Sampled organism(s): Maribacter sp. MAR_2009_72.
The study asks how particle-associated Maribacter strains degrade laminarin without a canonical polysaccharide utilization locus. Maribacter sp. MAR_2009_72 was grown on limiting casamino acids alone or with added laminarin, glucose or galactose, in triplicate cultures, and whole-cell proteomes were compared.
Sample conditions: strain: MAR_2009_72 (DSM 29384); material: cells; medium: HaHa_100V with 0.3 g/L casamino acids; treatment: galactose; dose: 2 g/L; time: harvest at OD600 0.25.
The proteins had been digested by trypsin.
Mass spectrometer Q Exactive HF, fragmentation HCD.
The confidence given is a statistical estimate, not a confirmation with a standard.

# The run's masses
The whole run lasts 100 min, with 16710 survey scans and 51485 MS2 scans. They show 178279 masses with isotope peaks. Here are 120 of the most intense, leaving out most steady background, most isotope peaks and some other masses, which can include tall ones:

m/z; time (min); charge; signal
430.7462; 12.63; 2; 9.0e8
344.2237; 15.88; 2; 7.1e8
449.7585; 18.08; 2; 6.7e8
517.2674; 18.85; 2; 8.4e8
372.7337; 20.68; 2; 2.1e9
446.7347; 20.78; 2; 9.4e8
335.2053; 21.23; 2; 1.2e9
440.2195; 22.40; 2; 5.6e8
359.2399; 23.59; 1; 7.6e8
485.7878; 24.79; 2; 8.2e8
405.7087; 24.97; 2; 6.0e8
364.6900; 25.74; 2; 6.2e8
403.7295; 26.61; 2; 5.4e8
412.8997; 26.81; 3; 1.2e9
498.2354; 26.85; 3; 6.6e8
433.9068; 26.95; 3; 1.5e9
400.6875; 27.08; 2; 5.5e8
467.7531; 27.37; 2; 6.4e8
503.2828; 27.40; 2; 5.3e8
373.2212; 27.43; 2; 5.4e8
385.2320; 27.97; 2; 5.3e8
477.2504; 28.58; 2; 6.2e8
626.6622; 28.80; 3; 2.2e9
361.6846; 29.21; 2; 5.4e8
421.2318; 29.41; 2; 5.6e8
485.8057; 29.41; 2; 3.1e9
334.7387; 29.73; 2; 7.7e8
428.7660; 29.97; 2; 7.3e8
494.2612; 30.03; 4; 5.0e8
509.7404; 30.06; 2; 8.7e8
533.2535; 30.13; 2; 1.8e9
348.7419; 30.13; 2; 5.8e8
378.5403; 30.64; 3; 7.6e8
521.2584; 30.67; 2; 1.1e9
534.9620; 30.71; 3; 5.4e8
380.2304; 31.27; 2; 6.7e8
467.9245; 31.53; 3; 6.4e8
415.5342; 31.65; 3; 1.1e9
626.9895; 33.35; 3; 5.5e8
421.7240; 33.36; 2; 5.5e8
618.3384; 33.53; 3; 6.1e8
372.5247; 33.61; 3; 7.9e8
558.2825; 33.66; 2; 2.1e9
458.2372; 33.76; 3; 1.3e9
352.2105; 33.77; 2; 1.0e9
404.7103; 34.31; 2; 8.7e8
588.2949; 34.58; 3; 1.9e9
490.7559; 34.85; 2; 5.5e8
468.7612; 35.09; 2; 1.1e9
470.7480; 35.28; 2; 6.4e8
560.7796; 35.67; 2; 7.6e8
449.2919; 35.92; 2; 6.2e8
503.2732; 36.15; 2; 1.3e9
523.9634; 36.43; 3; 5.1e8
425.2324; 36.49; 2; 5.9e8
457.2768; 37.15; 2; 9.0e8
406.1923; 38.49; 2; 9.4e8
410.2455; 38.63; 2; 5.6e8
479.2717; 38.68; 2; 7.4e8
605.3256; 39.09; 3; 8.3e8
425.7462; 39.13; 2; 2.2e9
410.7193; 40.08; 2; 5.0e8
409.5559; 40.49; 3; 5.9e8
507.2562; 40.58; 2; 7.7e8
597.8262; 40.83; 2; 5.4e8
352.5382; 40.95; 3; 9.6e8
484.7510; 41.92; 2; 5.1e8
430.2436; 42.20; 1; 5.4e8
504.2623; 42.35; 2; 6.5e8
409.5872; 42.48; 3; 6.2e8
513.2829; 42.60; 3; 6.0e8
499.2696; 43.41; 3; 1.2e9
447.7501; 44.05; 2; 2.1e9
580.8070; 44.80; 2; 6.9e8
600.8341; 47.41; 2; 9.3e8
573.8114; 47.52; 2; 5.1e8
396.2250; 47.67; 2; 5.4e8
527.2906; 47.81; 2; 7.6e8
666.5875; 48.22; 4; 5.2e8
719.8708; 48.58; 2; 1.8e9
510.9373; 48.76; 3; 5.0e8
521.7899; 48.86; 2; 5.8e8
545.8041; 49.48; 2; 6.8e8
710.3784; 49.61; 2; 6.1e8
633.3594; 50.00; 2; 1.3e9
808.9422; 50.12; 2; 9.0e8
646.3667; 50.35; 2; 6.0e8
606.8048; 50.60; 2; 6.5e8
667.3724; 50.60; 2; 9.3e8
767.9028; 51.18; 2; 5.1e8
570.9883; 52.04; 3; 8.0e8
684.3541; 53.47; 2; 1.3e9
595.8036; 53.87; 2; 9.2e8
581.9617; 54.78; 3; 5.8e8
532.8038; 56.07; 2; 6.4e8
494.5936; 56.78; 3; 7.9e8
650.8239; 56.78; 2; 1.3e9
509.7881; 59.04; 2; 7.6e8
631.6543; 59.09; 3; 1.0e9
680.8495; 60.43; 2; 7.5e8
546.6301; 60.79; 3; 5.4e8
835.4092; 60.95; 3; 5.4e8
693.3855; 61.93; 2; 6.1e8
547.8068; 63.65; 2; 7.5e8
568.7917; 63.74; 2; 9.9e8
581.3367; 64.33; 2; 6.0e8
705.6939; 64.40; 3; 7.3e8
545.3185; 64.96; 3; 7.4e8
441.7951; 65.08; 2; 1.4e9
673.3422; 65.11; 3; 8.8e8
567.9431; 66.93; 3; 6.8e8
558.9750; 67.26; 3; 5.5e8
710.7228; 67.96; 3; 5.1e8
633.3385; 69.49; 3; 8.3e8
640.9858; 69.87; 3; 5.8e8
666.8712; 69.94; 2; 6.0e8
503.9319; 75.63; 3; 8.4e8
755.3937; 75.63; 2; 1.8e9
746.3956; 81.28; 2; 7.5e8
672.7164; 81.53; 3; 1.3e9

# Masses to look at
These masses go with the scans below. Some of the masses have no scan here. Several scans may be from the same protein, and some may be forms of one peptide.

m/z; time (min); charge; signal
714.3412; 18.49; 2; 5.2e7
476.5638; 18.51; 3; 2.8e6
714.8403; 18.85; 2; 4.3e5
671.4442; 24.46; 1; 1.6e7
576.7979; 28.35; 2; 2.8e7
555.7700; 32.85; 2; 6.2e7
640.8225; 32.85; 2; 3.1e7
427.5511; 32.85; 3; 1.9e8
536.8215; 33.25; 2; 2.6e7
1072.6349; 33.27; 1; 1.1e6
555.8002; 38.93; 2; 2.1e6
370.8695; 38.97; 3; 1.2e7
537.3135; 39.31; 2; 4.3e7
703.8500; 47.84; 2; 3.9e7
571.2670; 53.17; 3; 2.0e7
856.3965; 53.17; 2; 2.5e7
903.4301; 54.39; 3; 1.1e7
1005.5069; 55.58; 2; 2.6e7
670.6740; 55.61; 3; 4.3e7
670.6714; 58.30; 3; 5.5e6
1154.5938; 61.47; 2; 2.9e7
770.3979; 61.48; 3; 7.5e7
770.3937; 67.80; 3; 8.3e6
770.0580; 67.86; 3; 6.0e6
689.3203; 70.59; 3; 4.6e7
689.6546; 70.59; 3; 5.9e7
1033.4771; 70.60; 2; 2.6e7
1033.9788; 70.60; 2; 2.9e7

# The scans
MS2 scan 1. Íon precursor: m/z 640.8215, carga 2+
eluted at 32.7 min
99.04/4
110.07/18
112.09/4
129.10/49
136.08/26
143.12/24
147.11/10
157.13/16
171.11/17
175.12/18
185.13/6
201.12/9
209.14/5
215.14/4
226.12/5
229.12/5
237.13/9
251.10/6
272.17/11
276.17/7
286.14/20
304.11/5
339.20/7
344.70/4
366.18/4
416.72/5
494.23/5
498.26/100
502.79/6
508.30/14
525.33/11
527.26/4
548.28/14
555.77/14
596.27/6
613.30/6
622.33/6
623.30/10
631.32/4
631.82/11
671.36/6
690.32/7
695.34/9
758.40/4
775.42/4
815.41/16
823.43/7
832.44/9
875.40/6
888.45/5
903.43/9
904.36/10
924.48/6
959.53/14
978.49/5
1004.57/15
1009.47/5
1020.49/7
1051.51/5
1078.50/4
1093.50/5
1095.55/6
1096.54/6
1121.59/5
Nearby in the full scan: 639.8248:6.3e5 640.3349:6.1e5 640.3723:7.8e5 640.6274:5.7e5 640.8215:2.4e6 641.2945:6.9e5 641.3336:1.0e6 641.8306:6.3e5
Likeliest peptide: GIDYGSYPRPR
Posterior probability: 99%
Not ruled out: -
Source protein: Iron complex outermembrane recepter protein (SAMN05192540_0721, A0A1H4K2I2, Maribacter dokdonensis)
Assignments: 498.26 = y8(2+), 136.08 = imm Y, 143.12 = a2, 286.14 = b3, 175.12 = y1, 171.11 = b2, 815.41 = y7-NH3, 508.30 = y4-NH3, 555.77 = y9(2+), 631.82 = precursor-H2O(2+), 272.17 = y2, 525.33 = y4, 832.44 = y7, 201.12 = ID-CO internal, 671.36 = y5-NH3, 251.10 = SY internal, 978.49 = y8-NH3, 229.12 = ID internal, 1093.50 = y9-NH3, 1009.47 = b9, 416.72 = y7(2+), 112.09 = imm R-NH3, 344.70 = y5(2+), 758.40 = y6-NH3, 775.42 = y6

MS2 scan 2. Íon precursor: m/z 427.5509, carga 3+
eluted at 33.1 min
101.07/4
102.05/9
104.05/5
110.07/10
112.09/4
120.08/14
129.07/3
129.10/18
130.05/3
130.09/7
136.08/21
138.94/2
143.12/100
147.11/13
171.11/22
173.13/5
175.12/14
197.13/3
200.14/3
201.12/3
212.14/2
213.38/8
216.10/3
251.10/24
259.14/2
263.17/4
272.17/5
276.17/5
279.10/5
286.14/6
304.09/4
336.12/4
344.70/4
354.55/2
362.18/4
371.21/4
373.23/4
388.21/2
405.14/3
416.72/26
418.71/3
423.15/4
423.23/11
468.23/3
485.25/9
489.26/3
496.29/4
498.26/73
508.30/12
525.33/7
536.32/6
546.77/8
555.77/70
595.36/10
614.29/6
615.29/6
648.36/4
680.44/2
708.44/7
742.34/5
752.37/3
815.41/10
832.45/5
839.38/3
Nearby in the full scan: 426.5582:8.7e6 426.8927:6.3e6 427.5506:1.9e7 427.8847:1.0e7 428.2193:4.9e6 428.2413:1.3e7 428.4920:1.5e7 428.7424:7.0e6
The same neutral mass as scan 1, at another charge and at about the same time. Recurring here: scan 1's y1, y2, y4, y5(2+), y7, y7(2+), y8(2+) and y9(2+).
Likeliest peptide: GIDYGSYPRPR
Posterior probability: 99%
Not ruled out: -
Source protein: Iron complex outermembrane recepter protein (SAMN05192540_0721, A0A1H4K2I2, Maribacter dokdonensis)
Assignments: 143.12 = a2, 498.26 = y8(2+), 555.77 = y9(2+), 416.72 = y7(2+), 251.10 = SY internal, 171.11 = b2, 136.08 = imm Y, 175.12 = y1, 508.30 = y4-NH3, 815.41 = y7-NH3, 546.77 = y9-H2O(2+), 525.33 = y4, 286.14 = b3, 832.45 = y7, 279.10 = DY internal, 272.17 = y2, 263.17 = y4(2+), 336.12 = DYG internal, 112.09 = imm R-NH3, 423.15 = DYGS internal, 344.70 = y5(2+), 489.26 = y8-H2O(2+), 388.21 = y6(2+)

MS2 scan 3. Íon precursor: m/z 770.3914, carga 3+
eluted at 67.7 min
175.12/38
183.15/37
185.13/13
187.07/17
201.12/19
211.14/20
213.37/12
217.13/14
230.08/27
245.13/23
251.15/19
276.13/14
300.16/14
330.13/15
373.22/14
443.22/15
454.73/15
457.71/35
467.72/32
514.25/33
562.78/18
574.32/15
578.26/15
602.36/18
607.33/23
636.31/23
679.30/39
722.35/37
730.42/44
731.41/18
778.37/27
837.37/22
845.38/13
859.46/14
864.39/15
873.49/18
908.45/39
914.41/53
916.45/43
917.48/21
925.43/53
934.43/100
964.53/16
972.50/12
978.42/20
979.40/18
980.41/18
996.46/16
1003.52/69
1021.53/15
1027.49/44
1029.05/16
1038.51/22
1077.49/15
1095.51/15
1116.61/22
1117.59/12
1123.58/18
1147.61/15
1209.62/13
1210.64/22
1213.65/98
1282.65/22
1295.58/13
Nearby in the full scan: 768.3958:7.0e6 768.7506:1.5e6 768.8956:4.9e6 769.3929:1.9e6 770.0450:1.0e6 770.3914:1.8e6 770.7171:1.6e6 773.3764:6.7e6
Likeliest peptide: FQN[Deamidated]ASIGYNVPLSGEGALNSLR selected as M+1
Posterior probability: 55%
Not ruled out: FQNASIGYN[Deamidated]VPLSGEGALNSLR selected as M+1 (35%)
Source protein: Iron complex outermembrane recepter protein (SAMN05192540_0721, A0A1H4K2I2, Maribacter dokdonensis)
Assignments, assuming the first: 1213.65 = y12, 1003.52 = y10, 730.42 = y7, 175.12 = y1, 607.33 = y12(2+), 1116.61 = y11, 978.42 = b9-H2O, 602.36 = y5, 996.46 = b9, 864.39 = b8-H2O, 1077.49 = b10-H2O, 1095.51 = b10, 276.13 = b2, 859.46 = y8

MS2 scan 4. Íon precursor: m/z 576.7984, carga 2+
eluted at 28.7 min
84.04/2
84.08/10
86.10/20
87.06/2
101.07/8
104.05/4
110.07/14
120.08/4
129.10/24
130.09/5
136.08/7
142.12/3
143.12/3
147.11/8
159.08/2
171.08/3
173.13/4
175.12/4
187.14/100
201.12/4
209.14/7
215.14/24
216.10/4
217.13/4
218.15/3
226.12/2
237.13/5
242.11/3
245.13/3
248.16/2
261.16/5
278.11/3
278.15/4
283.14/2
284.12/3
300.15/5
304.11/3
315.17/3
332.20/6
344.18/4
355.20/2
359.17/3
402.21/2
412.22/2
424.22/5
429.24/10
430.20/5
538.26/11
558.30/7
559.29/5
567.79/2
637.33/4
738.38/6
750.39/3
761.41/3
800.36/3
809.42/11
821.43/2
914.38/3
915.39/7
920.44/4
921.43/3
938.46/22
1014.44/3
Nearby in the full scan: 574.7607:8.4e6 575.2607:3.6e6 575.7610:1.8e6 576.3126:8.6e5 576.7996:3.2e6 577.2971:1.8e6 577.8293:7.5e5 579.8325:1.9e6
Likeliest peptide: TLEATVNYNK
Posterior probability: 50%
Not ruled out: TIEATVNYNK (50%)
The I/L forms fit the peaks equally well.
Source protein: Iron complex outermembrane recepter protein (SAMN05192540_0721, A0A1H4K2I2, Maribacter dokdonensis)
Assignments, assuming the first: 187.14 = a2, 215.14 = b2, 129.10 = y1-H2O, 938.46 = y8, 86.10 = imm L/I, 809.42 = y7, 538.26 = y4, 84.08 = imm K-NH3, 147.11 = y1, 136.08 = imm Y, 738.38 = y6, 424.22 = y3, 261.16 = y2, 130.09 = y1-NH3, 637.33 = y5, 920.44 = y8-H2O, 201.12 = TV internal, 173.13 = TV-CO internal, 344.18 = b3, 278.11 = NY internal, 315.17 = TVN internal, 921.43 = y8-NH3, 567.79 = precursor-H2O(2+), 84.04 = imm E-H2O, 87.06 = imm N

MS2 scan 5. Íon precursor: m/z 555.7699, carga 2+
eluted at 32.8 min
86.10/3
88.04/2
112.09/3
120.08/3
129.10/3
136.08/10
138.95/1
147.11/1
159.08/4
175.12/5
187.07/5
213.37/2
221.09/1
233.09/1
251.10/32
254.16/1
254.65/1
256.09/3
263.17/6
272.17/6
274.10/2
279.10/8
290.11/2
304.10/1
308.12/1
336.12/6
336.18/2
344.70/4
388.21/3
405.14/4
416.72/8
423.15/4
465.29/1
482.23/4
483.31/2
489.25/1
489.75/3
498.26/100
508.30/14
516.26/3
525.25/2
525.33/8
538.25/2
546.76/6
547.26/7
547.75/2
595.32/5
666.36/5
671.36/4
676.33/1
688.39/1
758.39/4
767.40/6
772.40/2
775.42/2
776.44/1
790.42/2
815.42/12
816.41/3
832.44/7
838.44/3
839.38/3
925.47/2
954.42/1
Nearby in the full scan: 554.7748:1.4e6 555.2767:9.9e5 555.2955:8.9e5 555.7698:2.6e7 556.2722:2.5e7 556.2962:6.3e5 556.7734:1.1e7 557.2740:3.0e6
Compared with scan 1, the neutral mass is about 170.10 Da lighter. The two peak together, so the shorter may have broken off the longer in the ion source. Shared peaks include that scan's y1, y2, y4, y5(2+), y6, y7, y7(2+) and y8(2+). Moved by the same mass: scan 1's b9 to 839.38 (b7 here).
Likeliest peptide: DYGSYPRPR
Posterior probability: 99%
Not ruled out: -
Source protein: Iron complex outermembrane recepter protein (SAMN05192540_0721, A0A1H4K2I2, Maribacter dokdonensis)
Assignments: 498.26 = y8(2+), 251.10 = a2, 508.30 = y4-NH3, 815.42 = y7-NH3, 136.08 = imm Y, 525.33 = y4, 416.72 = y7(2+), 279.10 = b2, 547.26 = precursor-NH3(2+), 832.44 = y7, 272.17 = y2, 263.17 = y4(2+), 546.76 = precursor-H2O(2+), 336.12 = b3, 175.12 = y1, 671.36 = y5-NH3, 423.15 = b4, 344.70 = y5(2+), 758.39 = y6-NH3, 405.14 = b4-H2O, 112.09 = imm R-NH3, 388.21 = y6(2+), 489.75 = y8-NH3(2+), 839.38 = b7, 775.42 = y6, 336.18 = y5-NH3(2+), 88.04 = a1, 254.16 = y2-H2O, 308.12 = a3, 254.65 = y4-NH3(2+), 489.25 = y8-H2O(2+), 688.39 = y5, 221.09 = YG internal

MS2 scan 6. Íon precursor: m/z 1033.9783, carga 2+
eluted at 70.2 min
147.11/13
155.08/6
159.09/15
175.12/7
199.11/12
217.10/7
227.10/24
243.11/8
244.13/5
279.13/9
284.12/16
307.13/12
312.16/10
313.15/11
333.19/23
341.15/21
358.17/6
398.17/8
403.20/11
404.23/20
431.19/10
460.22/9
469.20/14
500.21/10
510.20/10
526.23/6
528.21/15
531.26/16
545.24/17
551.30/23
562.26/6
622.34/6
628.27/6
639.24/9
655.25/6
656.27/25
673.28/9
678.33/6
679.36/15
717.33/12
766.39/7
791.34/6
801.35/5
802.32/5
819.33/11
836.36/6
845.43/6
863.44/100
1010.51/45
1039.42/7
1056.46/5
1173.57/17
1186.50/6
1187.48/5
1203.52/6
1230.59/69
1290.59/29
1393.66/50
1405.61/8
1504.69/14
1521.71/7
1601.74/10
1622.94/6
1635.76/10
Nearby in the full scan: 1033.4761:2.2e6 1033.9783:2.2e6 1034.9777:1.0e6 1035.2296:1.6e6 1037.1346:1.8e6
Likeliest peptide: FGPENQYGYFPSGAFAWK selected as M+1
Posterior probability: 99%
Not ruled out: -
Source protein: Iron complex outermembrane recepter protein (SAMN05192540_0721, A0A1H4K2I2, Maribacter dokdonensis)
Assignments: 863.44 = y8, 1230.59 = y11, 1393.66 = y12, 1010.51 = y9, 656.27 = b6-NH3, 227.10 = PE internal, 333.19 = y2, 551.30 = y4, 341.15 = PEN internal, 404.23 = y3, 1173.57 = y10, 545.24 = b5, 531.26 = PSGAFA internal, 284.12 = GPE internal, 159.09 = imm W, 528.21 = b5-NH3, 679.36 = y6, 469.20 = PENQ internal, 1504.69 = y13-NH3, 147.11 = y1, 199.11 = PE-CO internal, 313.15 = PSGA internal, 403.20 = a4, 819.33 = b7-NH3, 431.19 = b4, 1635.76 = y14, 460.22 = PSGAF internal, 398.17 = GPEN internal, 243.11 = NQ internal, 1039.42 = b9-NH3, 766.39 = y7, 1521.71 = y13, 622.34 = y5, 845.43 = y8-H2O, 836.36 = b7, 1186.50 = b10-NH3, 155.08 = GP internal, 1203.52 = b10

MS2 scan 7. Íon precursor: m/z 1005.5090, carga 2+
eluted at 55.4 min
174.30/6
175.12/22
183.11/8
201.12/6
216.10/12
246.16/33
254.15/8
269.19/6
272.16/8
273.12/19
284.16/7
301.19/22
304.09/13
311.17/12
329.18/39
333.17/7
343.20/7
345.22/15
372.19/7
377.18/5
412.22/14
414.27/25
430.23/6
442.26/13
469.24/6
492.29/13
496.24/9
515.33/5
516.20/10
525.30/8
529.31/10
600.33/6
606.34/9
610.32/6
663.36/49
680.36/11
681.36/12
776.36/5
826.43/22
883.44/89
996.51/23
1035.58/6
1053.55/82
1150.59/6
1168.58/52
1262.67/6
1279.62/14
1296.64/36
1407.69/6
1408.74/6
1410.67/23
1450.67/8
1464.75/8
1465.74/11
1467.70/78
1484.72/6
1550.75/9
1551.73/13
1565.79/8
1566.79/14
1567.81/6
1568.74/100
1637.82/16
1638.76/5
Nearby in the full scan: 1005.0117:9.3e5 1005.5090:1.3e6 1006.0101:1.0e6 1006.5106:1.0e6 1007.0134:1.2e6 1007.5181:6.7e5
Likeliest peptide: LSAGITGNQDGLGYGNFVAR
Posterior probability: 99%
Not ruled out: -
Source protein: Iron complex outermembrane recepter protein (SAMN05192540_0721, A0A1H4K2I2, Maribacter dokdonensis)
Assignments: 1568.74 = y15, 883.44 = y8, 1053.55 = y10, 1467.70 = y14, 1168.58 = y11, 663.36 = y6, 329.18 = b4, 1296.64 = y12, 246.16 = y2, 414.27 = a5, 996.51 = y9, 1410.67 = y13, 826.43 = y7, 301.19 = a4, 175.12 = y1, 273.12 = TGN internal, 345.22 = y3, 1279.62 = y12-NH3, 1551.73 = y15-NH3, 442.26 = b5, 492.29 = y4, 311.17 = b4-H2O, 216.10 = SAG internal, 606.34 = y5, 1550.75 = y15-H2O, 272.16 = b3, 1450.67 = y14-NH3, 525.30 = b6-H2O, 254.15 = b3-H2O, 183.11 = b2-H2O, 343.20 = AGIT internal, 600.33 = b7, 201.12 = b2, 776.36 = y15-NH3(2+)

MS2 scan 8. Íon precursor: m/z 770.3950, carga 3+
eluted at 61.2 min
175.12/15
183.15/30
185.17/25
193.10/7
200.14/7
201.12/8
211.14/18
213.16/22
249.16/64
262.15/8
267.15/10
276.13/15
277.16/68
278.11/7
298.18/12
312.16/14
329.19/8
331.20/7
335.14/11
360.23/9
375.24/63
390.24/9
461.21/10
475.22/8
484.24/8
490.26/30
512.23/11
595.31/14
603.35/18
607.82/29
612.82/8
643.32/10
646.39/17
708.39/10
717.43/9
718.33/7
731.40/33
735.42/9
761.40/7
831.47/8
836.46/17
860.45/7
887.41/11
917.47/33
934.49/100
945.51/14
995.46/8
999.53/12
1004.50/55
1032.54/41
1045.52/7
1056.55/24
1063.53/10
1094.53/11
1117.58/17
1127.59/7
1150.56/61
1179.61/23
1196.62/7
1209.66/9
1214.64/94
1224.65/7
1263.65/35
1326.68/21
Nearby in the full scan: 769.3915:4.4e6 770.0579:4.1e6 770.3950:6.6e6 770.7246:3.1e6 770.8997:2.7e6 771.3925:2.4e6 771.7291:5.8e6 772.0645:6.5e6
Likeliest peptide: FQNASIGYNVPLSGEGALN[Deamidated]SLR selected as M+1
Posterior probability: 55%
Not ruled out: anything else (45%)
Source protein: Iron complex outermembrane recepter protein (SAMN05192540_0721, A0A1H4K2I2, Maribacter dokdonensis), if the peptide is right
Assignments: 1214.64 = y12, 375.24 = y3, 1004.50 = y10, 917.47 = y9, 731.40 = y7, 490.26 = y4, 607.82 = y12(2+), 603.35 = y5, 1117.58 = y11, 175.12 = y1, 276.13 = b2, 298.18 = PLS internal, 335.14 = GYN internal, 1094.53 = b10, 643.32 = b6-H2O, 461.21 = b4, 995.46 = b9, 484.24 = PLSGE internal, 860.45 = y8, 1196.62 = y12-H2O

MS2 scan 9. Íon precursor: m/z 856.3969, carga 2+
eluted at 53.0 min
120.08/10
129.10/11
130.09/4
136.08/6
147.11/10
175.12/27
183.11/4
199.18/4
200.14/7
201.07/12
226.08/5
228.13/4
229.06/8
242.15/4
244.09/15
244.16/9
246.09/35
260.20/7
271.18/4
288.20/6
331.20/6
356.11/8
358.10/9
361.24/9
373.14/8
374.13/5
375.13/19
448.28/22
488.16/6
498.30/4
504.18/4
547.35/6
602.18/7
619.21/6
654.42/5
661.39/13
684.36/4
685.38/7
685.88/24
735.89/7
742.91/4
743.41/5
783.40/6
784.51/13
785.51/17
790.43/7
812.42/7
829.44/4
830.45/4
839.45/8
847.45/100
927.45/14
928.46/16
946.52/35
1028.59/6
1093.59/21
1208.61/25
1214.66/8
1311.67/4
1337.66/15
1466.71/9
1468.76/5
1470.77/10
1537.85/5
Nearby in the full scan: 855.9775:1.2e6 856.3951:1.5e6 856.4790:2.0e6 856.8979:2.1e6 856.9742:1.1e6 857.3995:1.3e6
Likeliest peptide: MNEEDFVGENVSTLK
Posterior probability: 99%
Not ruled out: -
Source protein: Iron complex outermembrane recepter protein (SAMN05192540_0721, A0A1H4K2I2, Maribacter dokdonensis)
Assignments: 847.45 = y8, 946.52 = y9, 246.09 = b2, 1208.61 = y11, 448.28 = y4, 1093.59 = y10, 375.13 = b3, 244.09 = NE internal, 1337.66 = y12, 661.39 = y6, 129.10 = y1-H2O, 147.11 = y1, 120.08 = imm F, 1466.71 = y13, 358.10 = b3-NH3, 361.24 = y3, 229.06 = b2-NH3, 373.14 = NEE internal, 790.43 = y7, 602.18 = b5-NH3, 260.20 = y2, 619.21 = b5, 488.16 = NEED internal, 547.35 = y5, 226.08 = NE-H2O internal, 130.09 = y1-NH3, 504.18 = b4, 830.45 = y8-H2O 13C, 829.44 = y8-H2O

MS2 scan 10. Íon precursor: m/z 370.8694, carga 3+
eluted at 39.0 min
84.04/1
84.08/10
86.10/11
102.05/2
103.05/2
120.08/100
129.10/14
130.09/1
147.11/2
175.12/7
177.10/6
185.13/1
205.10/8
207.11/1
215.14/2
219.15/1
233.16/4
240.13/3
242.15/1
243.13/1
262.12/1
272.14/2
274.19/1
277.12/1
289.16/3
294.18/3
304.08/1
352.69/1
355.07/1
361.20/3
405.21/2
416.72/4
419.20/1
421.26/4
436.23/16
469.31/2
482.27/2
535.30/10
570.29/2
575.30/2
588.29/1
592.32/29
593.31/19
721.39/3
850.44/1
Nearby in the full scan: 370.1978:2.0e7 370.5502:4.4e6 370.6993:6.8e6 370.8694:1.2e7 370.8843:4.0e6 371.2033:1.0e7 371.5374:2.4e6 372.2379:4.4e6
Likeliest peptide: FLEKGDFVR
Posterior probability: 99%
Not ruled out: -
Source protein: Iron complex outermembrane recepter protein (SAMN05192540_0721, A0A1H4K2I2, Maribacter dokdonensis)
Assignments: 120.08 = imm F, 86.10 = imm L/I, 84.08 = imm K-NH3, 175.12 = y1, 416.72 = y7-H2O(2+), 233.16 = a2, 421.26 = y3, 721.39 = y6, 361.20 = y6(2+), 215.14 = LE-CO internal, 482.27 = y8(2+), 575.30 = y5-H2O, 102.05 = imm E, 274.19 = y2, 243.13 = LE internal, 352.69 = y6-NH3(2+), 84.04 = imm E-H2O, 850.44 = y7

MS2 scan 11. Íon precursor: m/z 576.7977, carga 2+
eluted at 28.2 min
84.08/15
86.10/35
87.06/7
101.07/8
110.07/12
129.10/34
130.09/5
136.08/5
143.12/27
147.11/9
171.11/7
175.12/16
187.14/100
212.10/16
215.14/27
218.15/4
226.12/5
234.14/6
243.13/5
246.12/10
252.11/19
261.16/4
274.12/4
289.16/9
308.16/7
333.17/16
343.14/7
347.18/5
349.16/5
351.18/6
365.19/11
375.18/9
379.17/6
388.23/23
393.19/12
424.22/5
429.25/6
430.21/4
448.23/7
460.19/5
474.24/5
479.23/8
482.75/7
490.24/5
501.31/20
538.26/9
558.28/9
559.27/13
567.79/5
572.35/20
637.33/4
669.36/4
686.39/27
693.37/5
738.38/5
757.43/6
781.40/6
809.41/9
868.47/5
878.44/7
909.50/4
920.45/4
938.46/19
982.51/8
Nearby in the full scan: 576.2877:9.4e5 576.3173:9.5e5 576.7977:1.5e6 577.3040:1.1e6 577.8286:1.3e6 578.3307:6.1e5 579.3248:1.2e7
Likeliest peptide: TLEATVNYNK
Posterior probability: 50%
Not ruled out: TIEATVNYNK (50%)
The I/L forms fit the peaks equally well.
Source protein: Iron complex outermembrane recepter protein (SAMN05192540_0721, A0A1H4K2I2, Maribacter dokdonensis)
Assignments, assuming the first: 187.14 = a2, 86.10 = imm L/I, 129.10 = y1-H2O, 215.14 = b2, 938.46 = y8, 84.08 = imm K-NH3, 147.11 = y1, 809.41 = y7, 538.26 = y4, 87.06 = imm N, 136.08 = imm Y, 738.38 = y6, 424.22 = y3, 130.09 = y1-NH3, 567.79 = precursor-H2O(2+), 261.16 = y2, 920.45 = y8-H2O, 637.33 = y5

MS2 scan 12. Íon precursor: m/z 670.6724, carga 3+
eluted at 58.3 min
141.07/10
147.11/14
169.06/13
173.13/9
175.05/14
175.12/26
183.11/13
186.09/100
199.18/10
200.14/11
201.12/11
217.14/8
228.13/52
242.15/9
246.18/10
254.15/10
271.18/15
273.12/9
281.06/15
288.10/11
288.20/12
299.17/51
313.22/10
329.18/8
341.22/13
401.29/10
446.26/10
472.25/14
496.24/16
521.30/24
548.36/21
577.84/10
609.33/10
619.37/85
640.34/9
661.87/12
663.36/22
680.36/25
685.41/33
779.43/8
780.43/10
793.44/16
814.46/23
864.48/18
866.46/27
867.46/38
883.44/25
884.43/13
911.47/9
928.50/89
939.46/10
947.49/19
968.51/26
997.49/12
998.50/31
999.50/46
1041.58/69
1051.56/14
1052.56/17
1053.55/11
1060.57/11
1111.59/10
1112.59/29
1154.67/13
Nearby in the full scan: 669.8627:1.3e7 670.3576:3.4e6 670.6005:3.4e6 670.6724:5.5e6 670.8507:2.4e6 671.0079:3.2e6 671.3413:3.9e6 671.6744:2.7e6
The same neutral mass as scan 7, at another charge, but 3 min later. The peaks in common include scan 7's b2, b4, y1, y6, y8 and y10.
Likeliest peptide: LSAGITGNQDGLGYGNFVAR
Posterior probability: 90%
Not ruled out: -
Source protein: Iron complex outermembrane recepter protein (SAMN05192540_0721, A0A1H4K2I2, Maribacter dokdonensis)
Assignments: 175.12 = y1, 883.44 = y8, 663.36 = y6, 183.11 = b2-H2O, 1053.55 = y10, 201.12 = b2, 939.46 = b10-H2O, 254.15 = b3-H2O, 173.13 = a2, 329.18 = b4
Probable co-eluting peptide: AGVLMSSFVAEVK, charge 2, m/z 669.36; its peaks: 147.11 = y1, 228.13 = b3, 246.18 = y2, 341.22 = b4, 779.43 = y7, 866.46 = y8

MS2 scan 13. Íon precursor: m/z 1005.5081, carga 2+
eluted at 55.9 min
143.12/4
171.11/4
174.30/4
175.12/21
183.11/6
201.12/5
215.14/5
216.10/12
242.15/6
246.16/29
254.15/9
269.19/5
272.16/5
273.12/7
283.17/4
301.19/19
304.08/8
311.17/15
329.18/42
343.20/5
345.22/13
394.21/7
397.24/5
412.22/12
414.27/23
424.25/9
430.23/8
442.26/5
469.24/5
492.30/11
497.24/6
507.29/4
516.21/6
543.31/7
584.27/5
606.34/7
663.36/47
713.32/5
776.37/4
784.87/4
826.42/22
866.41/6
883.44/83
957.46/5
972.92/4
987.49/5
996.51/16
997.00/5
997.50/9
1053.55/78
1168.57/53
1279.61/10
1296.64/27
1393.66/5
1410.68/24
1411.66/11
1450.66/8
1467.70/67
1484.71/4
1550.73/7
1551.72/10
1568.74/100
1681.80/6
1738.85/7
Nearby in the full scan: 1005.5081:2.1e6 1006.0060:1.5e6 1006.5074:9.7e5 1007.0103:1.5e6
Same precursor as scan 7. Shared peaks include scan 7's y7, y8, y10, y11, y12, y13, y14 and y15.
Likeliest peptide: LSAGITGNQDGLGYGNFVAR
Posterior probability: 99%
Not ruled out: -
Source protein: Iron complex outermembrane recepter protein (SAMN05192540_0721, A0A1H4K2I2, Maribacter dokdonensis)
Assignments: 1568.74 = y15, 883.44 = y8, 1053.55 = y10, 1467.70 = y14, 1168.57 = y11, 663.36 = y6, 329.18 = b4, 246.16 = y2, 1296.64 = y12, 1410.68 = y13, 414.27 = a5, 826.42 = y7, 175.12 = y1, 301.19 = a4, 311.17 = b4-H2O, 345.22 = y3, 216.10 = SAG internal, 492.30 = y4, 1279.61 = y12-NH3, 1551.72 = y15-NH3, 997.50 = precursor-NH3(2+) 13C, 254.15 = b3-H2O, 424.25 = b5-H2O, 1450.66 = y14-NH3, 1738.85 = y17, 273.12 = TGN internal, 606.34 = y5, 1550.73 = y15-H2O, 543.31 = b6, 183.11 = b2-H2O, 242.15 = AGI internal, 866.41 = y8-NH3, 272.16 = b3, 215.14 = IT internal, 957.46 = b10, 343.20 = AGIT internal, 201.12 = b2, 442.26 = b5, 997.00 = precursor-NH3(2+), 143.12 = GI-CO internal, 171.11 = GI internal, 784.87 = y15(2+)

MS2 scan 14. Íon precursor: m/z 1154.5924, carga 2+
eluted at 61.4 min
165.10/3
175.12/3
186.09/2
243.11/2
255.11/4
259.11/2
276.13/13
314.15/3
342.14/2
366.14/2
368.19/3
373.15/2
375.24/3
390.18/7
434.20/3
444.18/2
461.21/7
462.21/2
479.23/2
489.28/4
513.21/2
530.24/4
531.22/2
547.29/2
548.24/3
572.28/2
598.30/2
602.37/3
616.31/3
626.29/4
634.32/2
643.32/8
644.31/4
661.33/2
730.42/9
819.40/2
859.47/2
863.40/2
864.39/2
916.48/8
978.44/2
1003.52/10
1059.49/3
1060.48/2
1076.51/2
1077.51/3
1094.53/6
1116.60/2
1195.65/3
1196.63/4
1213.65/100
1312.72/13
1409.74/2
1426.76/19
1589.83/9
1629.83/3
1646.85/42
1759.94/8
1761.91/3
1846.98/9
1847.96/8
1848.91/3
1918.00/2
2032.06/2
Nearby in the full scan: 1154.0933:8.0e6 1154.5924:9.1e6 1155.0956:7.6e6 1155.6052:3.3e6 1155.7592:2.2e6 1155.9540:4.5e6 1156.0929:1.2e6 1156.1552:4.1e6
Likeliest peptide: FQNASIGYNVPLSGEGALNSLR selected as M+1
Posterior probability: 99%
Not ruled out: -
Source protein: Iron complex outermembrane recepter protein (SAMN05192540_0721, A0A1H4K2I2, Maribacter dokdonensis)
Assignments: 1213.65 = y12, 1646.85 = y16, 1426.76 = y14, 276.13 = b2, 1312.72 = y13, 1003.52 = y10, 1846.98 = y18, 730.42 = y7, 1589.83 = y15, 1759.94 = y17, 643.32 = b6-H2O, 916.48 = y9, 390.18 = b3, 461.21 = b4, 1094.53 = b10, 530.24 = b5-H2O, 1196.63 = y12-NH3, 489.28 = y4, 1077.51 = b10-NH3, 175.12 = y1, 375.24 = y3, 314.15 = QNA internal, 602.37 = y5, 548.24 = b5, 434.20 = GYNV internal, 1629.83 = y16-NH3, 1195.65 = y12-H2O, 243.11 = QN internal, 1918.00 = y19, 186.09 = NA internal, 1076.51 = b10-H2O, 259.11 = b2-NH3, 661.33 = b6, 1116.60 = y11, 444.18 = b4-NH3, 531.22 = b5-NH3, 864.39 = b8-NH3, 978.44 = b9-NH3, 373.15 = b3-NH3, 2032.06 = y20, 863.40 = b8-H2O, 1409.74 = y14-NH3

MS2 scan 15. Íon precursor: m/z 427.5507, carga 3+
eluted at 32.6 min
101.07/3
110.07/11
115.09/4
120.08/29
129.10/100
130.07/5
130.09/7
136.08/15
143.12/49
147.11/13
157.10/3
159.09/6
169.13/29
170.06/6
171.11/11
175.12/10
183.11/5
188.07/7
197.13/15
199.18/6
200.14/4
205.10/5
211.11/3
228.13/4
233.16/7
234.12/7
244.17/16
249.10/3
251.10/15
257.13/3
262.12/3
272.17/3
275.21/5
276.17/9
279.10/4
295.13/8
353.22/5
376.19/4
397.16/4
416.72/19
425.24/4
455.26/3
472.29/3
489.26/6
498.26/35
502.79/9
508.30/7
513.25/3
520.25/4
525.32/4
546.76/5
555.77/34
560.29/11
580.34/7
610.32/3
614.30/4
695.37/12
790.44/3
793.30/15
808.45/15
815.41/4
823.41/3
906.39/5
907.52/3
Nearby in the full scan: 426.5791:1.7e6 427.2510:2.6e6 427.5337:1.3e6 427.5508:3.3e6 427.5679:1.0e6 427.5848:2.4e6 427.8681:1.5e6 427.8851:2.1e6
Same precursor as scan 2. Recurring here: scan 2's b2, y1, y2, y4, y7(2+), y8(2+) and y9(2+).
Likeliest peptide: GIDYGSYPRPR
Posterior probability: 99%
Not ruled out: -
Source protein: Iron complex outermembrane recepter protein (SAMN05192540_0721, A0A1H4K2I2, Maribacter dokdonensis)
Assignments: 143.12 = a2, 498.26 = y8(2+), 555.77 = y9(2+), 416.72 = y7(2+), 136.08 = imm Y, 171.11 = b2, 175.12 = y1, 508.30 = y4-NH3, 546.76 = y9-H2O(2+), 525.32 = y4, 815.41 = y7-NH3, 272.17 = y2
Probable co-eluting peptide: FKPVIDASFKK, charge 3, m/z 427.25; its peaks: 147.11 = y1, 275.21 = y2, 276.17 = b2, 472.29 = b4, 580.34 = y5, 695.37 = y6, 808.45 = y7, 907.52 = y8

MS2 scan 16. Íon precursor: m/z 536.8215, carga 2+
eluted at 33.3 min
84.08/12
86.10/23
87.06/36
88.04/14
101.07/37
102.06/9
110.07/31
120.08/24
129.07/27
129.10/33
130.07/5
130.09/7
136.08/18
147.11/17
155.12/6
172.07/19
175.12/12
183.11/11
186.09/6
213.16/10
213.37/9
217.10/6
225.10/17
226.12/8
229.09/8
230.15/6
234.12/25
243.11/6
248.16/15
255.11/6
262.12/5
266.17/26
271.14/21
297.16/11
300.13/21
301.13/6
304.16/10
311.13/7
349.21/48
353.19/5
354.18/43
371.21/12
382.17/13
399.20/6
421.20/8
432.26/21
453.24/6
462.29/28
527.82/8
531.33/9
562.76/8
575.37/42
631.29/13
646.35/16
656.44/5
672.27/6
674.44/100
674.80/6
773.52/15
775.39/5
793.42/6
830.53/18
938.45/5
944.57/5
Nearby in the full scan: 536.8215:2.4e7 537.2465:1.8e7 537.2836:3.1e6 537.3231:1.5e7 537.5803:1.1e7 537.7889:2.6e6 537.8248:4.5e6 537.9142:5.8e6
Likeliest peptide: GANGVVIITTK
Posterior probability: 90%
Not ruled out: GANGVVLITTK (5%)
The I/L forms fit the peaks equally well.
Source protein: Iron complex outermembrane recepter protein (SAMN05192540_0721, A0A1H4K2I2, Maribacter dokdonensis)
Assignments, assuming the first: 674.44 = y6, 349.21 = y3, 575.37 = y5, 101.07 = a2, 87.06 = imm N, 129.10 = y1-H2O, 462.29 = y4, 129.07 = b2, 86.10 = imm L/I, 271.14 = NGV internal, 300.13 = b4, 172.07 = NG internal, 830.53 = y8, 147.11 = y1, 225.10 = b3-H2O, 773.52 = y7, 248.16 = y2, 382.17 = b5-NH3, 84.08 = imm K-NH3, 371.21 = a5, 213.16 = VI internal, 527.82 = precursor-H2O(2+), 130.09 = y1-NH3, 186.09 = AN internal, 399.20 = b5, 243.11 = b3, 230.15 = y2-H2O, 656.44 = y6-H2O, 944.57 = y9

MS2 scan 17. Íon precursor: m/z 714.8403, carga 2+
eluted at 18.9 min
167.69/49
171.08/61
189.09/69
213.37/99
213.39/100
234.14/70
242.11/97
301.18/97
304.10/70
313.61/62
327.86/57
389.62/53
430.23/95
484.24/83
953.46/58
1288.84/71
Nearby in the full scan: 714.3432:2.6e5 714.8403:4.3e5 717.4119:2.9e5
Likeliest peptide: STASQNQNLSYSK selected as M+1
Posterior probability: 90%
Not ruled out: -
Source protein: Iron complex outermembrane recepter protein (SAMN05192540_0721, A0A1H4K2I2, Maribacter dokdonensis)
Assignments: 242.11 = b3-H2O, 484.24 = y4, 234.14 = y2, 189.09 = b2, 171.08 = b2-H2O, 953.46 = y8

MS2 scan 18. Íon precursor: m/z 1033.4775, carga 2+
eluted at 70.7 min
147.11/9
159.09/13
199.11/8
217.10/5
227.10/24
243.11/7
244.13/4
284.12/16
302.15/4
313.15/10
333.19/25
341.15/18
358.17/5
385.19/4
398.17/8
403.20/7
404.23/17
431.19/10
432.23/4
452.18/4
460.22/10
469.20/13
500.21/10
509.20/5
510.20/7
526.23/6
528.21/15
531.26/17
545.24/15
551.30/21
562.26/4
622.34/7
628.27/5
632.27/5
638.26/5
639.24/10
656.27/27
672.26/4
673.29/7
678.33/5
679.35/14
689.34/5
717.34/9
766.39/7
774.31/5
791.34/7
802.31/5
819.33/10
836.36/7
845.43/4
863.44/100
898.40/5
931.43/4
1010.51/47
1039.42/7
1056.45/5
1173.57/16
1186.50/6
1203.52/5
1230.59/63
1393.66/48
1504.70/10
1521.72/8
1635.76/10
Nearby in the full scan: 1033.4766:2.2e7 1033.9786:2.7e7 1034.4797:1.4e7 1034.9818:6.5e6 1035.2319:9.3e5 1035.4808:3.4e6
Likeliest peptide: FGPENQYGYFPSGAFAWK
Posterior probability: 99%
Not ruled out: -
Source protein: Iron complex outermembrane recepter protein (SAMN05192540_0721, A0A1H4K2I2, Maribacter dokdonensis)
Assignments: 863.44 = y8, 1230.59 = y11, 1393.66 = y12, 1010.51 = y9, 656.27 = b6-NH3, 333.19 = y2, 227.10 = PE internal, 551.30 = y4, 341.15 = PEN internal, 531.26 = PSGAFA internal, 404.23 = y3, 1173.57 = y10, 284.12 = GPE internal, 545.24 = b5, 528.21 = b5-NH3, 679.35 = y6, 159.09 = imm W, 469.20 = PENQ internal, 1635.76 = y14, 1504.70 = y13-NH3, 431.19 = b4, 819.33 = b7-NH3, 460.22 = PSGAF internal, 313.15 = PSGA internal, 147.11 = y1, 199.11 = PE-CO internal, 398.17 = GPEN internal, 1521.72 = y13, 403.20 = a4, 1039.42 = b9-NH3, 766.39 = y7, 243.11 = NQ internal, 836.36 = b7, 622.34 = y5, 1056.45 = b9, 1203.52 = b10, 632.27 = PENQY internal, 845.43 = y8-H2O, 302.15 = b3, 931.43 = y16(2+)

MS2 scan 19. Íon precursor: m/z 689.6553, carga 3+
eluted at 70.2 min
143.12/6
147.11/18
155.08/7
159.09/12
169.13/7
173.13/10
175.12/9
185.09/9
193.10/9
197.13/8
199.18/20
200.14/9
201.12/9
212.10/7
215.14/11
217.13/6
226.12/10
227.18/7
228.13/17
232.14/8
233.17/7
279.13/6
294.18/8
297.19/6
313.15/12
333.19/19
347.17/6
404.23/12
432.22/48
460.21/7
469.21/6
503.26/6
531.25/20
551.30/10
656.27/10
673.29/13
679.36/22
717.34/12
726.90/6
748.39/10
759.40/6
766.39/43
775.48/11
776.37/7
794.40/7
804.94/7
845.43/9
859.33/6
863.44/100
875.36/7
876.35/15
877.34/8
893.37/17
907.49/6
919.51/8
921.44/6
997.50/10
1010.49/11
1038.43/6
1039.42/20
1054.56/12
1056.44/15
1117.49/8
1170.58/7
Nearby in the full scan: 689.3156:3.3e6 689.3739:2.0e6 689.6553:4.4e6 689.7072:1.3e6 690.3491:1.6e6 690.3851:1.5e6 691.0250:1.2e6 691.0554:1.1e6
Likeliest peptide: FGPENQYGYFPSGAFAWK selected as M+1
Posterior probability: 99%
Not ruled out: -
Source protein: Iron complex outermembrane recepter protein (SAMN05192540_0721, A0A1H4K2I2, Maribacter dokdonensis)
Assignments: 863.44 = y8, 432.22 = y8(2+), 766.39 = y7, 679.36 = y6, 531.25 = PSGAFA internal, 1039.42 = b9-NH3, 333.19 = y2, 147.11 = y1, 893.37 = b8, 876.35 = b8-NH3, 1056.44 = b9, 673.29 = b6, 159.09 = imm W, 404.23 = y3, 313.15 = PSGA internal, 1010.49 = y9, 551.30 = y4, 656.27 = b6-NH3, 185.09 = PS internal, 845.43 = y8-H2O, 875.36 = b8-H2O, 155.08 = GP internal, 469.21 = PENQ internal, 347.17 = GAFA internal, 1038.43 = b9-H2O

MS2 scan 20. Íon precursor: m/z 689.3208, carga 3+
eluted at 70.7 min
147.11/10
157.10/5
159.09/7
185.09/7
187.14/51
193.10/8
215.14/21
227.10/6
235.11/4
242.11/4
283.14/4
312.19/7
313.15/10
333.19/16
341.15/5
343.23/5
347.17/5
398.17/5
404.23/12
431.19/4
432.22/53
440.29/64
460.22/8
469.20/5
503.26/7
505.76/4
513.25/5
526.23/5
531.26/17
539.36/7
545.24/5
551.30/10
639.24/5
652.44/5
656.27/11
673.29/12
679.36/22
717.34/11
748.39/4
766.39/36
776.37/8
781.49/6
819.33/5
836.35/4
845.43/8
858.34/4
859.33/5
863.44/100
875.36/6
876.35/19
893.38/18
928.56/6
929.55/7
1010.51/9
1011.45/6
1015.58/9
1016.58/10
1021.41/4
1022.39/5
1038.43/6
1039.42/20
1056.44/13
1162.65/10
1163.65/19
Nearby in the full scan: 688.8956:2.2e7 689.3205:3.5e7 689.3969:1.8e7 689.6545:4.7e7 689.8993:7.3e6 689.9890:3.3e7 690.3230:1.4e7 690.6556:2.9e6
The same neutral mass as scan 18, at another charge and at about the same time. Shared peaks include that scan's y1, y2, y3, y4, y6, y7, y8 and y9.
Likeliest peptide: FGPENQYGYFPSGAFAWK
Posterior probability: 99%
Not ruled out: -
Source protein: Iron complex outermembrane recepter protein (SAMN05192540_0721, A0A1H4K2I2, Maribacter dokdonensis)
Assignments: 863.44 = y8, 432.22 = y8(2+), 766.39 = y7, 679.36 = y6, 1039.42 = b9-NH3, 876.35 = b8-NH3, 893.38 = b8, 531.26 = PSGAFA internal, 333.19 = y2, 1056.44 = b9, 673.29 = b6, 404.23 = y3, 656.27 = b6-NH3, 551.30 = y4, 313.15 = PSGA internal, 147.11 = y1, 1010.51 = y9, 460.22 = PSGAF internal, 845.43 = y8-H2O, 185.09 = PS internal, 159.09 = imm W, 1038.43 = b9-H2O, 227.10 = PE internal, 341.15 = PEN internal, 157.10 = PS-CO internal, 469.20 = PENQ internal, 347.17 = GAFA internal, 545.24 = b5, 819.33 = b7-NH3, 398.17 = GPEN internal, 836.35 = b7, 505.76 = y9(2+), 242.11 = PSG internal

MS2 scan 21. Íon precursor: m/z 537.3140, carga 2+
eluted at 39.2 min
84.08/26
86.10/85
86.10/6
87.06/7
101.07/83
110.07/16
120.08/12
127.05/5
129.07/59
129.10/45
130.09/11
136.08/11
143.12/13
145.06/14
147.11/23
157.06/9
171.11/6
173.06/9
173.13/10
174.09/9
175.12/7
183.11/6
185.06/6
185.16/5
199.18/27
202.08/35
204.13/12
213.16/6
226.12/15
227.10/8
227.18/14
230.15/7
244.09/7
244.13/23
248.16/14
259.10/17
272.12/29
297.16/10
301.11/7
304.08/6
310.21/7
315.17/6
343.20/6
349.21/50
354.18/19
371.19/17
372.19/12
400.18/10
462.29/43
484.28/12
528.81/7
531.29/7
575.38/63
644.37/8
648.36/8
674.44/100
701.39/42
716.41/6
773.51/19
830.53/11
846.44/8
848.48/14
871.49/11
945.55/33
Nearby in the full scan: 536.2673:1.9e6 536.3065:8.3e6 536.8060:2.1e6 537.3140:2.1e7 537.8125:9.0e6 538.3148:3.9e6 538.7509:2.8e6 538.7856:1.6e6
Relative to scan 16, the neutral mass is about 0.98 Da heavier. Shared peaks include that scan's y1, y2, y3, y4, y5, y6, y7 and y8. Shifted by that mass: that scan's b3 to 244.09, b4 to 301.11, b5 to 400.18, y9 to 945.55.
Likeliest peptide: GAN[Deamidated]GVVIITTK
Posterior probability: 98%
Not ruled out: -
Source protein: Iron complex outermembrane recepter protein (SAMN05192540_0721, A0A1H4K2I2, Maribacter dokdonensis)
Assignments: 674.44 = y6, 86.10 = imm L/I, 101.07 = a2, 575.38 = y5, 129.07 = b2, 349.21 = y3, 129.10 = y1-H2O, 462.29 = y4, 945.55 = y9, 272.12 = N[Deamidated]GV internal, 199.18 = II-CO internal, 84.08 = imm K-NH3, 147.11 = y1, 773.51 = y7, 371.19 = N[Deamidated]GVV internal, 145.06 = N[Deamidated]G-CO internal, 227.18 = II internal, 248.16 = y2, 372.19 = a5, 130.09 = y1-NH3, 830.53 = y8, 400.18 = b5, 173.06 = N[Deamidated]G internal, 244.09 = b3, 528.81 = precursor-NH3(2+), 301.11 = b4, 230.15 = y2-H2O, 213.16 = VI internal, 185.16 = VI-CO internal

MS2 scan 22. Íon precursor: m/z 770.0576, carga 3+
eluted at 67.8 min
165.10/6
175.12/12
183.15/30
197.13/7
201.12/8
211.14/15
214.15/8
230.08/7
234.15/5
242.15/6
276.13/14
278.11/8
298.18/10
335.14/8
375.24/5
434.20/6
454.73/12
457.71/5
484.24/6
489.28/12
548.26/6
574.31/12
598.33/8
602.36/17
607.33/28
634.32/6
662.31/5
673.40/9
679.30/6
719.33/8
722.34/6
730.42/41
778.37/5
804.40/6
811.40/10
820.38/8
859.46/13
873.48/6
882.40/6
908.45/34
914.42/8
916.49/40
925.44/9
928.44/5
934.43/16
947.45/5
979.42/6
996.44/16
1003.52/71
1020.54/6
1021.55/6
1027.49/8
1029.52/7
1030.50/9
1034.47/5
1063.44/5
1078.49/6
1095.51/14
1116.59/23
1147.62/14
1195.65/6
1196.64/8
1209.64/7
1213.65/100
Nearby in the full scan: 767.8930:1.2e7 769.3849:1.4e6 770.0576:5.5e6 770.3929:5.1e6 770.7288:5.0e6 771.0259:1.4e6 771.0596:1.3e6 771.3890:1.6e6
Likeliest peptide: FQN[Deamidated]ASIGYNVPLSGEGALNSLR
Posterior probability: 90%
Not ruled out: -
Source protein: Iron complex outermembrane recepter protein (SAMN05192540_0721, A0A1H4K2I2, Maribacter dokdonensis)
Assignments: 1213.65 = y12, 1003.52 = y10, 730.42 = y7, 916.49 = y9, 183.15 = PL-CO internal, 607.33 = y12(2+), 602.36 = y5, 996.44 = b9, 211.14 = PL internal, 1095.51 = b10, 276.13 = b2, 859.46 = y8, 489.28 = y4, 175.12 = y1, 298.18 = PLS internal, 673.40 = y6, 719.33 = b7, 335.14 = GYN internal, 598.33 = y12-H2O(2+), 201.12 = SI internal, 278.11 = YN internal, 1196.64 = y12-NH3, 197.13 = VP internal, 634.32 = a6, 979.42 = b9-NH3, 1195.65 = y12-H2O, 1078.49 = b10-NH3, 434.20 = GYNV internal, 484.24 = PLSGE internal, 882.40 = b8, 242.15 = GAL internal, 375.24 = y3, 662.31 = b6

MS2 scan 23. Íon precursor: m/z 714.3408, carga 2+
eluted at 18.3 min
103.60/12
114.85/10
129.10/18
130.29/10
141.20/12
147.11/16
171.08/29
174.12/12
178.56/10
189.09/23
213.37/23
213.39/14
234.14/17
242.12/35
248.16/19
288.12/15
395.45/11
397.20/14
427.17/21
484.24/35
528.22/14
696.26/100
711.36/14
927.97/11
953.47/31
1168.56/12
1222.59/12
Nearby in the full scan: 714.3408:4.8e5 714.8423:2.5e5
Likeliest peptide: STASQNQNLSYSK
Posterior probability: 99%
Not ruled out: -
Source protein: Iron complex outermembrane recepter protein (SAMN05192540_0721, A0A1H4K2I2, Maribacter dokdonensis)
Assignments: 484.24 = y4, 242.12 = b3-H2O, 953.47 = y8, 171.08 = b2-H2O, 189.09 = b2, 129.10 = y1-H2O, 234.14 = y2, 147.11 = y1, 711.36 = y6, 397.20 = y3, 1168.56 = y10

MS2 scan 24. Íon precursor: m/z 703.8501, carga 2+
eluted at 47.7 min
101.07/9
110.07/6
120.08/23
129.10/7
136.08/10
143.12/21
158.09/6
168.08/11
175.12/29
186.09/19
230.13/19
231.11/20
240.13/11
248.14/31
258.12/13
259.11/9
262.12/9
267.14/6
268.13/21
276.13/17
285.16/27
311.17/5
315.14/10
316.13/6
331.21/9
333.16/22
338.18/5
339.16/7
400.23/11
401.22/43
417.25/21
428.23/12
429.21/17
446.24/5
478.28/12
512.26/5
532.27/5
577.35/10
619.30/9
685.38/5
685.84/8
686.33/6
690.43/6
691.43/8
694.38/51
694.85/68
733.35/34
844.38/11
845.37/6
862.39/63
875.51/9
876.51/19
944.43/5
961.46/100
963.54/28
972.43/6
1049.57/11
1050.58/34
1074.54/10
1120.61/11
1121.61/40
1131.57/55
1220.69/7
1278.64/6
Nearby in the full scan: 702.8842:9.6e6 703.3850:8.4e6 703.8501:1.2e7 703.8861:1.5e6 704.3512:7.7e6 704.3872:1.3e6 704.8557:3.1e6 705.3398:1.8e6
Likeliest peptide: QFGIVENSDLER
Posterior probability: 99%
Not ruled out: -
Source protein: Iron complex outermembrane recepter protein (SAMN05192540_0721, A0A1H4K2I2, Maribacter dokdonensis)
Assignments: 961.46 = y8, 694.85 = precursor-H2O(2+), 862.39 = y7, 1131.57 = y10, 733.35 = y6, 248.14 = a2, 175.12 = y1, 120.08 = imm F, 333.16 = b3, 417.25 = y3, 276.13 = b2, 429.21 = b4-NH3, 258.12 = b2-H2O, 428.23 = b4-H2O, 844.38 = y7-H2O, 1074.54 = y9, 315.14 = b3-H2O, 619.30 = y5, 101.07 = a1, 259.11 = b2-NH3, 972.43 = b9-H2O, 845.37 = y7-NH3, 316.13 = b3-NH3, 1278.64 = y11, 158.09 = y1-NH3, 532.27 = y4, 446.24 = b4, 944.43 = y8-NH3
Probable co-eluting peptide: QGVASSGQIVFGVR, charge 2, m/z 702.88; its peaks: 186.09 = b2, 285.16 = b3, 331.21 = y3, 478.28 = y4, 577.35 = y5, 690.43 = y6, 875.51 = y8, 1049.57 = y10, 1120.61 = y11

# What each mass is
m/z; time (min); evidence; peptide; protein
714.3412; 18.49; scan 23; STASQNQNLSYSK; Iron complex outermembrane recepter protein (A0A1H4K2I2)
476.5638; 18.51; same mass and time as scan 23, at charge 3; STASQNQNLSYSK; Iron complex outermembrane recepter protein (A0A1H4K2I2)
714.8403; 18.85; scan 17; STASQNQNLSYSK selected as M+1; Iron complex outermembrane recepter protein (A0A1H4K2I2)
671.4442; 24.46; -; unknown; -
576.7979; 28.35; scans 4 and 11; TLEATVNYNK (I or L uncertain); Iron complex outermembrane recepter protein (A0A1H4K2I2)
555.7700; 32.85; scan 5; DYGSYPRPR; Iron complex outermembrane recepter protein (A0A1H4K2I2)
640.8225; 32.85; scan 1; GIDYGSYPRPR; Iron complex outermembrane recepter protein (A0A1H4K2I2)
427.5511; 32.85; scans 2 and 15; GIDYGSYPRPR; Iron complex outermembrane recepter protein (A0A1H4K2I2)
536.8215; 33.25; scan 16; GANGVVIITTK; Iron complex outermembrane recepter protein (A0A1H4K2I2)
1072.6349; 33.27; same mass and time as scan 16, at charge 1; GANGVVIITTK; Iron complex outermembrane recepter protein (A0A1H4K2I2)
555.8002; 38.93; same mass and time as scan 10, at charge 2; FLEKGDFVR; Iron complex outermembrane recepter protein (A0A1H4K2I2)
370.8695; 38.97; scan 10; FLEKGDFVR; Iron complex outermembrane recepter protein (A0A1H4K2I2)
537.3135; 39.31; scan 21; GAN[Deamidated]GVVIITTK; Iron complex outermembrane recepter protein (A0A1H4K2I2)
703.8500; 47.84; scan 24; QFGIVENSDLER; Iron complex outermembrane recepter protein (A0A1H4K2I2)
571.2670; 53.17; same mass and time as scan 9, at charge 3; MNEEDFVGENVSTLK; Iron complex outermembrane recepter protein (A0A1H4K2I2)
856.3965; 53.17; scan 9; MNEEDFVGENVSTLK; Iron complex outermembrane recepter protein (A0A1H4K2I2)
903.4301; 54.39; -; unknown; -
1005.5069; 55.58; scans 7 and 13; LSAGITGNQDGLGYGNFVAR; Iron complex outermembrane recepter protein (A0A1H4K2I2)
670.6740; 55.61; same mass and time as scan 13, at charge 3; LSAGITGNQDGLGYGNFVAR; Iron complex outermembrane recepter protein (A0A1H4K2I2)
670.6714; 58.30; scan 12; LSAGITGNQDGLGYGNFVAR; Iron complex outermembrane recepter protein (A0A1H4K2I2)
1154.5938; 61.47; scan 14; FQNASIGYNVPLSGEGALNSLR selected as M+1; Iron complex outermembrane recepter protein (A0A1H4K2I2)
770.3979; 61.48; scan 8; FQNASIGYNVPLSGEGALN[Deamidated]SLR selected as M+1 (uncertain); Iron complex outermembrane recepter protein (A0A1H4K2I2), if the peptide is right
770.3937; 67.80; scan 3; FQN[Deamidated]ASIGYNVPLSGEGALNSLR selected as M+1 (uncertain); Iron complex outermembrane recepter protein (A0A1H4K2I2)
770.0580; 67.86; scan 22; FQN[Deamidated]ASIGYNVPLSGEGALNSLR; Iron complex outermembrane recepter protein (A0A1H4K2I2)
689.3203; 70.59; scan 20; FGPENQYGYFPSGAFAWK; Iron complex outermembrane recepter protein (A0A1H4K2I2)
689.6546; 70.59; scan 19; FGPENQYGYFPSGAFAWK selected as M+1; Iron complex outermembrane recepter protein (A0A1H4K2I2)
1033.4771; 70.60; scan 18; FGPENQYGYFPSGAFAWK; Iron complex outermembrane recepter protein (A0A1H4K2I2)
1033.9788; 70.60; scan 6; FGPENQYGYFPSGAFAWK selected as M+1; Iron complex outermembrane recepter protein (A0A1H4K2I2)

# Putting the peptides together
- Scans 1, 2, 3, 4, 5, 6, 7, 9, 10, 11, 12, 13, 14, 15, 16, 17, 18, 19, 20, 21, 22, 23 and 24: 11 peptides of Iron complex outermembrane recepter protein (SAMN05192540_0721, A0A1H4K2I2, Maribacter dokdonensis). These scans cover residues 234-244, 306-318, 334-345, 491-500, 635-667, 670-689, 954-984 and 1020-1030 of its 1040 residues. Scan 8 may belong here too.